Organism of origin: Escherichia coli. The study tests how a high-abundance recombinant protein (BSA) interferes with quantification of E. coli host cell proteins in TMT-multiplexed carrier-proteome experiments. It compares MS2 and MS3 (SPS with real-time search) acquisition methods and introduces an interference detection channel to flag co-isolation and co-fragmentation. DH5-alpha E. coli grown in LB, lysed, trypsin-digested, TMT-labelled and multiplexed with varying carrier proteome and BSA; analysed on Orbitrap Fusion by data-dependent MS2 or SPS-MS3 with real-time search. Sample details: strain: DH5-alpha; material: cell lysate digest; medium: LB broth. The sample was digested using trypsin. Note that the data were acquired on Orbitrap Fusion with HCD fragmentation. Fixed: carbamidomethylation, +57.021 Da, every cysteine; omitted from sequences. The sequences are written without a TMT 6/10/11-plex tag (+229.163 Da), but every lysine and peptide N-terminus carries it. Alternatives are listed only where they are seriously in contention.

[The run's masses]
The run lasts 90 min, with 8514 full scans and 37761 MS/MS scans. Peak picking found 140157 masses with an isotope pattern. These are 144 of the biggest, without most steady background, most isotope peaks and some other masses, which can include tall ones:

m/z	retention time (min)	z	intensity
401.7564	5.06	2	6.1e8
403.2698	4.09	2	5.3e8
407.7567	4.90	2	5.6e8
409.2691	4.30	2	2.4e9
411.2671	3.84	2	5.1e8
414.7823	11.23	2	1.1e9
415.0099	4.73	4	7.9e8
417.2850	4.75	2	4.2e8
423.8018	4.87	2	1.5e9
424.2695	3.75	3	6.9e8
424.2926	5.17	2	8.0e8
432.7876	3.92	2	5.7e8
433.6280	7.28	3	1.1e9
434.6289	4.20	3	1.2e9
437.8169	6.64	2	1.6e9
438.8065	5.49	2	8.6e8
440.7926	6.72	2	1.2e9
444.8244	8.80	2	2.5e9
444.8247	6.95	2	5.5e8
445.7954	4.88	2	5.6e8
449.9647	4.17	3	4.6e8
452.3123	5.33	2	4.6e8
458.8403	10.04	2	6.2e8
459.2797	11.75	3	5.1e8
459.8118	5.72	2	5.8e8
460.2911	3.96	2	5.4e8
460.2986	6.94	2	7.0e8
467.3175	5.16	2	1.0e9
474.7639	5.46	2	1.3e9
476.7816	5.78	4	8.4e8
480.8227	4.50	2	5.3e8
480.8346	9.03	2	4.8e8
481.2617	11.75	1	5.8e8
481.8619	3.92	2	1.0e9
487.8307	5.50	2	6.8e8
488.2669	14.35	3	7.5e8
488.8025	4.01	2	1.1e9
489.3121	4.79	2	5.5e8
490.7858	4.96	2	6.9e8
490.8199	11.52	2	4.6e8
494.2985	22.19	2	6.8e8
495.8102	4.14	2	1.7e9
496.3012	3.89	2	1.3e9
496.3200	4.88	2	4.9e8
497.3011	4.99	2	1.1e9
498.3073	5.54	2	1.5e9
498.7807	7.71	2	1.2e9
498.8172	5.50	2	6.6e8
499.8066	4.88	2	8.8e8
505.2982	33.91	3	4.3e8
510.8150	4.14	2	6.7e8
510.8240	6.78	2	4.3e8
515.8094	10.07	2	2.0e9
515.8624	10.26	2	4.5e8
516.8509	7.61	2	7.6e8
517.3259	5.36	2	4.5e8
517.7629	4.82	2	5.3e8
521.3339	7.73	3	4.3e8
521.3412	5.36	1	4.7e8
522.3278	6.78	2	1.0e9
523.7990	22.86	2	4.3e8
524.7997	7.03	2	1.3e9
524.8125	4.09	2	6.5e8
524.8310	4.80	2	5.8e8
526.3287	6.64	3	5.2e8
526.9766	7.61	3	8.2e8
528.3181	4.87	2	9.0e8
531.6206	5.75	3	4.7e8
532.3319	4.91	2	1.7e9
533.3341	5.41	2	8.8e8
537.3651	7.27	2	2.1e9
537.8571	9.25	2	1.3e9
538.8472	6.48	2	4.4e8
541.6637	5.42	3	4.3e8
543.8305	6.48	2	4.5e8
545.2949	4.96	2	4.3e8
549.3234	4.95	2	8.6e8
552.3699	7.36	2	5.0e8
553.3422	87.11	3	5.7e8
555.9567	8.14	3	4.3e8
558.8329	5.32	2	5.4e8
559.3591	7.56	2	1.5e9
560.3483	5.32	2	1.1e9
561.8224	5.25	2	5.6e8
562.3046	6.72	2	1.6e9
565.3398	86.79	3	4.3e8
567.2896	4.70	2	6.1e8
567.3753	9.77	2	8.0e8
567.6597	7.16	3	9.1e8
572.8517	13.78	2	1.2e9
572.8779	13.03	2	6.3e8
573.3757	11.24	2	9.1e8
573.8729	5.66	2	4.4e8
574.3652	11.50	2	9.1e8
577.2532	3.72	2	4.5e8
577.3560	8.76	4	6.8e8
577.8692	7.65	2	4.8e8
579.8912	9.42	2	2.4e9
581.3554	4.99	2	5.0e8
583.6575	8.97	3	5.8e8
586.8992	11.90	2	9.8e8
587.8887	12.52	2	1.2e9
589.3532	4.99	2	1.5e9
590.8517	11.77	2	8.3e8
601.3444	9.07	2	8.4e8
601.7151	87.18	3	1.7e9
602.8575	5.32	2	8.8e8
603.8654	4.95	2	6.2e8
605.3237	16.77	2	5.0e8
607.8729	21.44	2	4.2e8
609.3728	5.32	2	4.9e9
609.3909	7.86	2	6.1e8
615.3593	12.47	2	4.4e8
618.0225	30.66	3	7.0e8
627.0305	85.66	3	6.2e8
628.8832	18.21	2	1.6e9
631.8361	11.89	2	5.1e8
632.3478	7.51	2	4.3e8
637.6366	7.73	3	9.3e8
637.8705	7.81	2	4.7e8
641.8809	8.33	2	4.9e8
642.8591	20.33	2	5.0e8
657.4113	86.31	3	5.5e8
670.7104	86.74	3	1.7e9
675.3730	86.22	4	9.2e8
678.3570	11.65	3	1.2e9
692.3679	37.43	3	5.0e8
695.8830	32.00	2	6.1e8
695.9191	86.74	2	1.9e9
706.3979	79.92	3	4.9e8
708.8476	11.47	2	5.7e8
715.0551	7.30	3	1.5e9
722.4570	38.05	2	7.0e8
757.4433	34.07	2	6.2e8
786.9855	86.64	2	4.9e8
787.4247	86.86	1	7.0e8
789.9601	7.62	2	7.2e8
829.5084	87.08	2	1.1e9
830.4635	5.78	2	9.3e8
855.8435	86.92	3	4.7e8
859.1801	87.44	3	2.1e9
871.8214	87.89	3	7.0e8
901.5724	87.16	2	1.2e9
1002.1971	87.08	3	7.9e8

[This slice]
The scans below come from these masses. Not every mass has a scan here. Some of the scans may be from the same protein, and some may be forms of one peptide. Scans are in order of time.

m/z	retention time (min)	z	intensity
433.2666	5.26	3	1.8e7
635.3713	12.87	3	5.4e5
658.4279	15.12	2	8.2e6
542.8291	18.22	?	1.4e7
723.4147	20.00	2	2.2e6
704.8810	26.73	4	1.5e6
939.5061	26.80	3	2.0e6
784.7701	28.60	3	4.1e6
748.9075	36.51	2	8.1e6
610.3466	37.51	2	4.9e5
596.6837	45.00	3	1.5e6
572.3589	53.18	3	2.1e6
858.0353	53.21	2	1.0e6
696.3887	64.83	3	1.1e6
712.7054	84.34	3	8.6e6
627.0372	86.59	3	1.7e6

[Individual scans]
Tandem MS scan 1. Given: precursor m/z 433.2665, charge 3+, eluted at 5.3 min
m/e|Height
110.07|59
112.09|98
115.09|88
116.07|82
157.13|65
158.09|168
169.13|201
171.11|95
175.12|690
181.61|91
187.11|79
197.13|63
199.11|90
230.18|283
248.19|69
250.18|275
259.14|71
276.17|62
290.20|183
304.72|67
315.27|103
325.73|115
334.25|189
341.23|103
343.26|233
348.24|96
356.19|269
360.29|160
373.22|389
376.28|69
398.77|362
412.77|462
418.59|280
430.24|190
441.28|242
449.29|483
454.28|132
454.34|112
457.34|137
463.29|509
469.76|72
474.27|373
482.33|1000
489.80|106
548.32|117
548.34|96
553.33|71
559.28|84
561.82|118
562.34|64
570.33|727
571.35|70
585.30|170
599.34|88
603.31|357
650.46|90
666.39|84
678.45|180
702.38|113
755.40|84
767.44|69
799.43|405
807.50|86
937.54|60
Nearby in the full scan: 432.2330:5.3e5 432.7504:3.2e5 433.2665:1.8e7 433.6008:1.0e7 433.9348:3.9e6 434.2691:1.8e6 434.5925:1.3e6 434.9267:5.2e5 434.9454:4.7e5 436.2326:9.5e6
Putative peptide: LRPVETPTR
Posterior probability: 0.99
Alternatives: none
Protein: Beta-glucuronidase (uidA, P05804)
Peak annotations:
* 175.12 = y_1
* 463.29 = b_6^2+
* 412.77 = b_5^2+
* 799.43 = y_7
* 373.22 = y_3
* 474.27 = y_4
* 603.31 = y_5
* 250.18 = b_2^2+
* 356.19 = y_3-NH3
* 169.13 = int PV-CO
* 290.20 = b_3-NH3^2+
* 678.45 = b_4-NH3
* 585.30 = y_5-H2O
* 158.09 = y_1-NH3
* 454.28 = b_6-H2O^2+
* 702.38 = y_6
* 112.09 = imm. R-NH3
* 348.24 = b_4^2+
* 171.11 = int TP-CO
* 199.11 = int TP
* 807.50 = b_5-NH3
* 187.11 = y_3^2+
* 469.76 = y_8-NH3^2+
* 553.33 = b_8-H2O^2+
* 259.14 = y_2-NH3
* 562.34 = b_8^2+
* 197.13 = int PV
* 276.17 = y_2

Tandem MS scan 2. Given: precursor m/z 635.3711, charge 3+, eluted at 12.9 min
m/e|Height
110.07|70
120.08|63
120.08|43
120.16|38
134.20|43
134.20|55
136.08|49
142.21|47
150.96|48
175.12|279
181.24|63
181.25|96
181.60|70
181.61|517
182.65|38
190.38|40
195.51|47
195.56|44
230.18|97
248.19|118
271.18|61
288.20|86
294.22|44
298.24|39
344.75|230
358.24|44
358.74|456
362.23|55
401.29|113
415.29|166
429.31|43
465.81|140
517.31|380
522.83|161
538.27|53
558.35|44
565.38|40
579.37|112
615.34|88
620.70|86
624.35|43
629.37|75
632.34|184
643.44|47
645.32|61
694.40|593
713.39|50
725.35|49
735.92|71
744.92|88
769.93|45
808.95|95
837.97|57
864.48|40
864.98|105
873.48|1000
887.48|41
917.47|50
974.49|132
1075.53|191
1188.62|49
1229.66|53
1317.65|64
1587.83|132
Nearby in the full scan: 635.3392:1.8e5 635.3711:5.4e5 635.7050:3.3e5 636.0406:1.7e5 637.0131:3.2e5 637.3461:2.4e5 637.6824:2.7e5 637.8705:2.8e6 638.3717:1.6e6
Putative peptide: KEITGGLDDTQLR
Posterior probability: 0.99
Alternatives: none
Protein: Protein YhgF (yhgF, P46837)
Peak annotations:
* 694.40 = b_9^2+
* 358.74 = b_2^2+
* 517.31 = y_4
* 175.12 = y_1
* 1075.53 = y_10
* 632.34 = y_5
* 415.29 = b_3^2+
* 522.83 = b_6^2+
* 465.81 = b_4^2+
* 974.49 = y_9
* 579.37 = b_7^2+
* 808.95 = b_11^2+
* 744.92 = b_10^2+
* 288.20 = y_2
* 629.37 = prec-H2O^3+
* 735.92 = b_10-H2O^2+
* 1317.65 = y_12
* 271.18 = y_2-NH3
* 538.27 = y_10^2+
* 917.47 = y_8
* 1188.62 = y_11
* 294.22 = b_1^2+

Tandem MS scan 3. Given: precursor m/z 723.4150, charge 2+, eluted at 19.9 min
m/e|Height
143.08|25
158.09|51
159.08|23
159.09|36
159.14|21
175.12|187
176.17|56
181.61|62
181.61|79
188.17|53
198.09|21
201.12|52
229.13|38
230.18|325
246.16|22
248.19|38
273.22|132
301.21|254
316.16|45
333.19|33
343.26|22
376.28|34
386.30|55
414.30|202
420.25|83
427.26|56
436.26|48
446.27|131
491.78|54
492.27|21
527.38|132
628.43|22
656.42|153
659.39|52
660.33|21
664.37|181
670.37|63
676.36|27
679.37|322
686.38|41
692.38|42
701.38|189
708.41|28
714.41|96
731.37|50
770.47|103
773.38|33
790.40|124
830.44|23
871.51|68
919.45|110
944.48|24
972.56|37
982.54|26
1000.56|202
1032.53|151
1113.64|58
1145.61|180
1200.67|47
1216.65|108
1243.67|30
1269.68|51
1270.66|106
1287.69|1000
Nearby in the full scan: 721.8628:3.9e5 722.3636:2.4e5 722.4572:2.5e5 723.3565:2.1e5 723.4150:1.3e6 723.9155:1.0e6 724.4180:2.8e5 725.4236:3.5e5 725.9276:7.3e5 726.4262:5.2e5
Putative peptide: ALLENTELSAR
Posterior probability: 0.99
Alternatives: none
Protein: ATP-dependent protease subunit HslV (hslV, P0A7C0)
Peak annotations:
* 301.21 = b_1
* 414.30 = b_2
* 1000.56 = b_7
* 175.12 = y_1
* 1145.61 = y_10
* 656.42 = b_4
* 1032.53 = y_9
* 527.38 = b_3
* 446.27 = y_4
* 790.40 = y_7
* 919.45 = y_8
* 770.47 = b_5
* 714.41 = prec-H2O^2+
* 871.51 = b_6
* 1113.64 = b_8
* 386.30 = a_2
* 201.12 = int LS
* 158.09 = y_1-NH3
* 1200.67 = b_9
* 316.16 = y_3-NH3
* 229.13 = y_2-NH3
* 972.56 = a_7
* 773.38 = y_7-NH3
* 333.19 = y_3
* 676.36 = y_6
* 982.54 = b_7-H2O
* 159.08 = int SA
* 246.16 = y_2

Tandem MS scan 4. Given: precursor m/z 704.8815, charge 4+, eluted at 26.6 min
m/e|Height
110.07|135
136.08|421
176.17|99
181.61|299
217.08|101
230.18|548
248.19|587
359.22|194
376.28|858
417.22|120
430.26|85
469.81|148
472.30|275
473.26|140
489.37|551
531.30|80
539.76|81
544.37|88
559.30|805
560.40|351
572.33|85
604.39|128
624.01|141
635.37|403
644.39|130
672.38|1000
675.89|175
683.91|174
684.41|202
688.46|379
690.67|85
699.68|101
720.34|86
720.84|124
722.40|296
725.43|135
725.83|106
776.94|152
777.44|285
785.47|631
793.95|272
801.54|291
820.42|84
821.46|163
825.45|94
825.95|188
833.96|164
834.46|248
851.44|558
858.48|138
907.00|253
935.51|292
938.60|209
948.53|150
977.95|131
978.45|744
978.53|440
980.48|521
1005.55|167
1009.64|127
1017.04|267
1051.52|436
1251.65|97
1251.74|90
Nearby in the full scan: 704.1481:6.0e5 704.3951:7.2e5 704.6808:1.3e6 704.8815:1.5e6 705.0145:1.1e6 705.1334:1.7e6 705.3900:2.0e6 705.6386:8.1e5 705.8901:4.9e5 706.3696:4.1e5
Putative peptide: ELYSEEAVNGETQQAHLQAIK
Posterior probability: 0.99
Alternatives: none
Protein: Beta-glucuronidase (uidA, P05804)
Peak annotations:
* 376.28 = y_1
* 851.44 = b_5
* 489.37 = y_2
* 980.48 = b_6
* 1051.52 = b_7
* 136.08 = imm. Y
* 635.37 = b_3
* 688.46 = y_4
* 560.40 = y_3
* 722.40 = b_4
* 801.54 = y_5
* 472.30 = b_2
* 834.46 = y_13^2+ isotope
* 938.60 = y_6
* 684.41 = y_10^2+ isotope
* 359.22 = b_1
* 683.91 = y_10^2+
* 833.96 = y_13^2+
* 776.94 = y_12^2+
* 469.81 = y_6^2+
* 110.07 = imm. H
* 1009.64 = y_7
* 825.45 = y_13-NH3^2+

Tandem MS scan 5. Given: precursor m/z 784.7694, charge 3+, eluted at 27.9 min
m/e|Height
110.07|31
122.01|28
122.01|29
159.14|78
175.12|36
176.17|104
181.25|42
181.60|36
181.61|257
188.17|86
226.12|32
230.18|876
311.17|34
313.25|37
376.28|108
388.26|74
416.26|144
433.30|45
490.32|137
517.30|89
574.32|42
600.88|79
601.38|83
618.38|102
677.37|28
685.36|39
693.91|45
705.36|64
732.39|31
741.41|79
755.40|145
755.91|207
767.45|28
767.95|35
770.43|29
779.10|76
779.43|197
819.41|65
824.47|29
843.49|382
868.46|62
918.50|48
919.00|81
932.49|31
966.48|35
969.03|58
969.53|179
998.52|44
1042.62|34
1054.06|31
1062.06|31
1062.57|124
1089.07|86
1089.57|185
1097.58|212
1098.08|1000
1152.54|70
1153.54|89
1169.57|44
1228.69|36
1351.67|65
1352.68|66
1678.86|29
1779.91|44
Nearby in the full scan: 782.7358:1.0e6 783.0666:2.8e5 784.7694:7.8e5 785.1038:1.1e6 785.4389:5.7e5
Putative peptide: WTGMNFGEKPQQGGK
Posterior probability: 0.99
Alternatives: none
Protein: Beta-glucuronidase (uidA, P05804)
Peak annotations:
* 843.49 = y_6
* 755.91 = b_9^2+ isotope
* 779.43 = prec-NH3^3+ isotope
* 755.40 = b_9^2+
* 416.26 = b_1
* 490.32 = y_3
* 376.28 = y_1
* 618.38 = y_4
* 517.30 = b_2
* 1153.54 = b_8 isotope
* 601.38 = y_7^2+ isotope
* 919.00 = y_13^2+ isotope
* 600.88 = y_7^2+
* 779.10 = prec-NH3^3+
* 388.26 = a_1
* 1152.54 = b_8
* 819.41 = b_5
* 705.36 = b_4
* 969.03 = y_14^2+
* 918.50 = y_13^2+
* 693.91 = y_9^2+
* 433.30 = y_2
* 574.32 = b_3
* 966.48 = b_6
* 767.95 = y_10^2+ isotope
* 824.47 = y_11^2+
* 677.37 = a_4
* 767.45 = y_10^2+

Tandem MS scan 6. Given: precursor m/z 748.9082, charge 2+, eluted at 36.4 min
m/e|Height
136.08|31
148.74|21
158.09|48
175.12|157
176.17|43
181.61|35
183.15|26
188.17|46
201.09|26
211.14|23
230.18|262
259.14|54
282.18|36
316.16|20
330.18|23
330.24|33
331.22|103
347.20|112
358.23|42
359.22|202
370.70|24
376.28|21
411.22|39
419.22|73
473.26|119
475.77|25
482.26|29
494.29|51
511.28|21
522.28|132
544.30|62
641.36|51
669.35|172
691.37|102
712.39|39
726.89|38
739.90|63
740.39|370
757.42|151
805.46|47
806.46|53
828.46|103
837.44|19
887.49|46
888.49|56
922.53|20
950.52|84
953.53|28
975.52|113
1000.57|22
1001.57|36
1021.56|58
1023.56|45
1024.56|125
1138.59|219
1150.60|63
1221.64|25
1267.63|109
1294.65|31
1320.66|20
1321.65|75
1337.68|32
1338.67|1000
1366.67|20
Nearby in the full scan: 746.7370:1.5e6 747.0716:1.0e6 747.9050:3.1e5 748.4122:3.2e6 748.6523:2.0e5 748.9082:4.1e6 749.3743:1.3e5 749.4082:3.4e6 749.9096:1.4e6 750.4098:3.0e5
Putative peptide: EYFAPLAEATR
Posterior probability: 0.99
Alternatives: none
Protein: Beta-glucuronidase (uidA, P05804)
Peak annotations:
* 740.39 = b_4
* 1138.59 = y_10
* 359.22 = b_1
* 669.35 = b_3
* 175.12 = y_1
* 757.42 = y_7
* 522.28 = b_2
* 975.52 = y_9
* 347.20 = y_3
* 828.46 = y_8
* 331.22 = a_1
* 950.52 = b_6
* 739.90 = prec-H2O^2+
* 1150.60 = b_8
* 1021.56 = b_7
* 259.14 = y_2-NH3
* 641.36 = a_3
* 494.29 = a_2
* 158.09 = y_1-NH3
* 411.22 = int PLAE
* 712.39 = a_4
* 282.18 = int APL
* 136.08 = imm. Y
* 482.26 = int PLAEA
* 201.09 = int AE
* 183.15 = int PL-CO
* 1221.64 = b_9
* 370.70 = y_7-NH3^2+
* 211.14 = int PL
* 330.18 = y_3-NH3
* 922.53 = a_6
* 837.44 = b_5

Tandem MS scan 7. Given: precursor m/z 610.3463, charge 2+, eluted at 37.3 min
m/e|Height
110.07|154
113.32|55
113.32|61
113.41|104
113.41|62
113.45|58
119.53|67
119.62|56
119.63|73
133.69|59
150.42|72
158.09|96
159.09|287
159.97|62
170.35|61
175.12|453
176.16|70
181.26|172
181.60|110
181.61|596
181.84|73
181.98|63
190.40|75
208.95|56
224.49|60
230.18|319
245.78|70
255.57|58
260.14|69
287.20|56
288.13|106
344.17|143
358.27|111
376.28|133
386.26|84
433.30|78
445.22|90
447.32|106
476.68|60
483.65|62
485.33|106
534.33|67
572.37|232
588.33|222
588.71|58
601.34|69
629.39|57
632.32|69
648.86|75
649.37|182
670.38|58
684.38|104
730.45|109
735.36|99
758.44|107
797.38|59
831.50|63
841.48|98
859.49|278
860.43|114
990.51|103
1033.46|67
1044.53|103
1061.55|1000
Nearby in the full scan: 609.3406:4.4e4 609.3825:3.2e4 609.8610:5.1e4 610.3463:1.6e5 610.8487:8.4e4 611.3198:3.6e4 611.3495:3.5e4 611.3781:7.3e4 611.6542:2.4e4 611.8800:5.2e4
Putative peptide: GVVSWTWR
Posterior probability: 0.95
Alternatives: none
Protein: Protein YhgF (yhgF, P46837)
Peak annotations:
* 175.12 = y_1
* 159.09 = imm. W
* 859.49 = b_6
* 572.37 = b_4
* 344.17 = y_2-NH3
* 358.27 = a_2
* 730.45 = a_5
* 758.44 = b_5
* 485.33 = b_3
* 735.36 = y_5
* 841.48 = b_6-H2O
* 158.09 = y_1-NH3
* 445.22 = y_3-NH3
* 386.26 = b_2
* 601.34 = prec-H2O^2+
* 831.50 = a_6

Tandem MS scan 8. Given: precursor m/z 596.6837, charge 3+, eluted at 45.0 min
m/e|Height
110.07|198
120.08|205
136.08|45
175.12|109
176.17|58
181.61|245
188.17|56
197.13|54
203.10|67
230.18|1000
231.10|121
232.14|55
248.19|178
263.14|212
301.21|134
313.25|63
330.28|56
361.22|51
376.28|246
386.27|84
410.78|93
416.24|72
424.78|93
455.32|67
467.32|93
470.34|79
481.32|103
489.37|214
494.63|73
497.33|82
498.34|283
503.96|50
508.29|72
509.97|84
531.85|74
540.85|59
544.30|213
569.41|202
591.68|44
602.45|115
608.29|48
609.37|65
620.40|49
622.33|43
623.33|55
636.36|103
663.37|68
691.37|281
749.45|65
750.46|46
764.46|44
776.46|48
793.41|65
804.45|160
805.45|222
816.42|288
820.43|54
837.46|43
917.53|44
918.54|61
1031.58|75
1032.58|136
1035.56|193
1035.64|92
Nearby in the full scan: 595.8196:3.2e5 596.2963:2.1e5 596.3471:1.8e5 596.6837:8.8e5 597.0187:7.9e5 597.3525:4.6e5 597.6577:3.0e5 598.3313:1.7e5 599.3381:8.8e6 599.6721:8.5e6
Putative peptide: GEQFLINHKPF
Posterior probability: 0.99
Alternatives: none
Protein: Beta-glucuronidase (uidA, P05804)
Peak annotations:
* 691.37 = b_4
* 544.30 = b_3
* 263.14 = y_2
* 120.08 = imm. F
* 110.07 = imm. H
* 804.45 = b_5
* 1031.58 = b_7
* 416.24 = b_2
* 663.37 = a_4
* 620.40 = y_3
* 776.46 = a_5
* 917.53 = b_6

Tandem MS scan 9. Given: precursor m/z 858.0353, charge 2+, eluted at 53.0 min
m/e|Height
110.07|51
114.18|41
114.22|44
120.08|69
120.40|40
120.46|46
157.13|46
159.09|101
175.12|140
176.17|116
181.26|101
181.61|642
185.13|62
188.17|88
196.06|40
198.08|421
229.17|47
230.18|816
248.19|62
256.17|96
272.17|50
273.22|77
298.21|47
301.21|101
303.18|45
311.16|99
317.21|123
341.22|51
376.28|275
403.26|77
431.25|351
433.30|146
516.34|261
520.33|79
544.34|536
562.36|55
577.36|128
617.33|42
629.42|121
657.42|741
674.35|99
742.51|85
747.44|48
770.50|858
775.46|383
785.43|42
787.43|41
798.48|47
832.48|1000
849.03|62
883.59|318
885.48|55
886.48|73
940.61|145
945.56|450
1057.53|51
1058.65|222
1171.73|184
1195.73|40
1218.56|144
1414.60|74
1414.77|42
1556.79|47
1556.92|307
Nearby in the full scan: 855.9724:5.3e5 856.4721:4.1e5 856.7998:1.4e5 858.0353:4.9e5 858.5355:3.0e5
Putative peptide: SNILLIGPTGSGK
Posterior probability: 0.99
Alternatives: none
Protein: ATP-dependent Clp protease ATP-binding subunit ClpX (clpX, P0A6H3)
Peak annotations:
* 832.48 = y_7
* 770.50 = b_5
* 657.42 = b_4
* 544.34 = b_3
* 945.56 = y_8
* 775.46 = y_6
* 431.25 = b_2
* 883.59 = b_6
* 376.28 = y_1
* 516.34 = a_3
* 1058.65 = y_9
* 1171.73 = y_10
* 433.30 = y_2
* 940.61 = b_7
* 577.36 = y_4
* 317.21 = b_1
* 629.42 = a_4
* 742.51 = a_5
* 520.33 = y_3
* 403.26 = a_2
* 849.03 = prec-H2O^2+
* 341.22 = int NIL
* 1195.73 = b_10

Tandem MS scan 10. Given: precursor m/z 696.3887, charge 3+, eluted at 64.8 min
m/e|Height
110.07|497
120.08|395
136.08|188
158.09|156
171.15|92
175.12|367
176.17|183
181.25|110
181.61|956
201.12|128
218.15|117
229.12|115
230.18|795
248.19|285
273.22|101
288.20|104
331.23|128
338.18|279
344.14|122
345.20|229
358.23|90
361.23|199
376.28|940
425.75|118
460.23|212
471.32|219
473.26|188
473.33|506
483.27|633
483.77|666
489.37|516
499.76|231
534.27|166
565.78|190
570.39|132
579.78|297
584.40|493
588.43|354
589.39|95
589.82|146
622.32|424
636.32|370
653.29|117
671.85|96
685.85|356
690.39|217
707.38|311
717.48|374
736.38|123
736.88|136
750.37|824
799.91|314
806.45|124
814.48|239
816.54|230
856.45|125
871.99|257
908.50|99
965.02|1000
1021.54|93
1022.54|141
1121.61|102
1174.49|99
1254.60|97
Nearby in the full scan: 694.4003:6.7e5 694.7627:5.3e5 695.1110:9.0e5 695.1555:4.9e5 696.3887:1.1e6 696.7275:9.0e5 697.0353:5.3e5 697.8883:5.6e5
Putative peptide: DDRPVGECLVEVLK
Posterior probability: 0.90
Alternatives: none
Protein: HTH-type transcriptional repressor BdcR (bdcR, P39334)
Peak annotations:
* 376.28 = y_1
* 750.37 = b_11^2+
* 489.37 = y_2
* 717.48 = y_4
* 636.32 = b_9^2+
* 685.85 = b_10^2+
* 588.43 = y_3
* 799.91 = b_12^2+
* 579.78 = b_8^2+
* 871.99 = y_13^2+
* 814.48 = y_12^2+
* 499.76 = b_7^2+
* 816.54 = y_5
* 345.20 = b_1
* 690.39 = prec-H2O^3+
* 460.23 = b_2
* 856.45 = b_13^2+
* 1254.60 = b_9-NH3

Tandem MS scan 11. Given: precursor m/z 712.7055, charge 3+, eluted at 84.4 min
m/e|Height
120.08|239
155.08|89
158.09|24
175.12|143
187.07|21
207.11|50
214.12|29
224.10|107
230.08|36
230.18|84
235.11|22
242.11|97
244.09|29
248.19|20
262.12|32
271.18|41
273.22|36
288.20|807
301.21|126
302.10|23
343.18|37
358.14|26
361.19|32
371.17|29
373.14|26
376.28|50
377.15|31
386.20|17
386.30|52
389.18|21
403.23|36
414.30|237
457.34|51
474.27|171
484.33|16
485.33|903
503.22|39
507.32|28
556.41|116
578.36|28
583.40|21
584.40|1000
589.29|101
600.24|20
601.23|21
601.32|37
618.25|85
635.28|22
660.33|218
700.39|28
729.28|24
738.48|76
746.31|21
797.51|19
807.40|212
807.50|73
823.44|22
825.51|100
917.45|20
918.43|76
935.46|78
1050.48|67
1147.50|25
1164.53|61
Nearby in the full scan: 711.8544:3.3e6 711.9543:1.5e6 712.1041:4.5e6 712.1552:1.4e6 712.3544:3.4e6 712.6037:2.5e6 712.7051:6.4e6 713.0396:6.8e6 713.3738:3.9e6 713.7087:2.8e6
Putative peptide: AIAVPGSFNDQFADADIR
Posterior probability: 0.99
Alternatives: none
Protein: Beta-glucuronidase (uidA, P05804)
Peak annotations:
* 584.40 = b_4
* 288.20 = y_2
* 120.08 = imm. F
* 660.33 = y_6
* 807.40 = y_7
* 474.27 = y_4
* 175.12 = y_1
* 224.10 = int PGS-H2O
* 589.29 = y_5
* 825.51 = b_7
* 242.11 = int PGS
* 155.08 = int PG
* 618.25 = int PGSFND
* 935.46 = y_8
* 738.48 = b_6
* 807.50 = b_7-H2O
* 1050.48 = y_9
* 1164.53 = y_10
* 207.11 = int SF-CO
* 271.18 = y_2-NH3
* 503.22 = int PGSFN
* 403.23 = y_3
* 230.08 = int ND
* 262.12 = int FN
* 377.15 = int FND
* 244.09 = int DQ
* 373.14 = int ADAD
* 358.14 = int NDQ
* 1147.50 = y_10-NH3
* 158.09 = y_1-NH3
* 302.10 = int DAD
* 235.11 = int SF
* 389.18 = int PGSF
* 187.07 = int AD
* 917.45 = y_8-H2O
* 386.20 = y_3-NH3

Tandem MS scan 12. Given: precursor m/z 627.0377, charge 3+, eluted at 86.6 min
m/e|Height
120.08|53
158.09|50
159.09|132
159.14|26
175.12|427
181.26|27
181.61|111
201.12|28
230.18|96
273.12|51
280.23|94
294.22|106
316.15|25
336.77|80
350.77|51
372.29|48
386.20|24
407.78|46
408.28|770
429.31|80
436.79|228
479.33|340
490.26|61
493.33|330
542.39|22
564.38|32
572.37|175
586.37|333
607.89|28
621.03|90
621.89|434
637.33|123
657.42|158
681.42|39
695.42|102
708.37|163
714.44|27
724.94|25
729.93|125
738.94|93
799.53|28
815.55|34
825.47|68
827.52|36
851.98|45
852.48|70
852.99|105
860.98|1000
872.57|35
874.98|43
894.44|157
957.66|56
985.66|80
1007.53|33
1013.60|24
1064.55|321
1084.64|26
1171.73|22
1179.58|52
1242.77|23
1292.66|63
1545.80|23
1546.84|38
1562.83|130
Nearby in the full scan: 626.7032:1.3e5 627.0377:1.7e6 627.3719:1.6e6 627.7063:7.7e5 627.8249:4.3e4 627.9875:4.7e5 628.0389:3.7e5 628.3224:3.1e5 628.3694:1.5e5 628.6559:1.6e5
Putative peptide: KLDGLWAFSLDR
Posterior probability: 0.99
Alternatives: none
Protein: Beta-glucuronidase (uidA, P05804)
Peak annotations:
* 408.28 = b_3^2+
* 621.89 = b_7^2+
* 175.12 = y_1
* 586.37 = b_6^2+
* 493.33 = b_5^2+
* 1064.55 = y_9
* 436.79 = b_4^2+
* 708.37 = y_6
* 894.44 = y_7
* 159.09 = imm. W
* 729.93 = b_9-H2O^2+
* 637.33 = y_5
* 294.22 = b_1^2+
* 852.99 = b_11^2+
* 695.42 = b_8^2+
* 738.94 = b_9^2+
* 621.03 = prec-H2O^3+
* 985.66 = b_5
* 1292.66 = y_11
* 490.26 = y_4
* 957.66 = a_5
* 120.08 = imm. F
* 1179.58 = y_10
* 350.77 = b_2^2+
* 273.12 = y_2-NH3
* 158.09 = y_1-NH3
* 872.57 = b_4
* 815.55 = b_3
* 1007.53 = y_8
* 201.12 = int SL
* 316.15 = int SLD
* 386.20 = y_3-NH3
* 1242.77 = b_7
* 1171.73 = b_6

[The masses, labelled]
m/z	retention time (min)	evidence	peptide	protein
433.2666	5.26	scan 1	LRPVETPTR	uidA
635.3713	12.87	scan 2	KEITGGLDDTQLR	yhgF
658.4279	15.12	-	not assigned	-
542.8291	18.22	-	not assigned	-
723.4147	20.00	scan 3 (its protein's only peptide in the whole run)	ALLENTELSAR	hslV (rests on one peptide)
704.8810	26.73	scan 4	ELYSEEAVNGETQQAHLQAIK	uidA
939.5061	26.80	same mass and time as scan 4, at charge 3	ELYSEEAVNGETQQAHLQAIK	uidA
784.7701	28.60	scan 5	WTGMNFGEKPQQGGK	uidA
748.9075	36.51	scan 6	EYFAPLAEATR	uidA
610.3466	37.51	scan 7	GVVSWTWR	yhgF
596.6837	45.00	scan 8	GEQFLINHKPF	uidA
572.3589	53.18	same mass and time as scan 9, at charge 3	SNILLIGPTGSGK	clpX
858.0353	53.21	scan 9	SNILLIGPTGSGK	clpX
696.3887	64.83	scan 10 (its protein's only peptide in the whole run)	DDRPVGECLVEVLK	bdcR (rests on one peptide)
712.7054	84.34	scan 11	AIAVPGSFNDQFADADIR	uidA
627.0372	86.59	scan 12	KLDGLWAFSLDR	uidA

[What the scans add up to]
- Scans 1, 4, 5, 6, 8, 11 and 12: 7 peptides of Beta-glucuronidase (uidA, P05804). These scans cover residues 2-10, 14-25, 44-61, 278-288, 373-393, 423-433 and 588-602 of its 603 residues.
- Scans 2 and 7: 2 peptides of Protein YhgF (yhgF, P46837). These scans cover residues 42-54 and 277-284 of its 773 residues.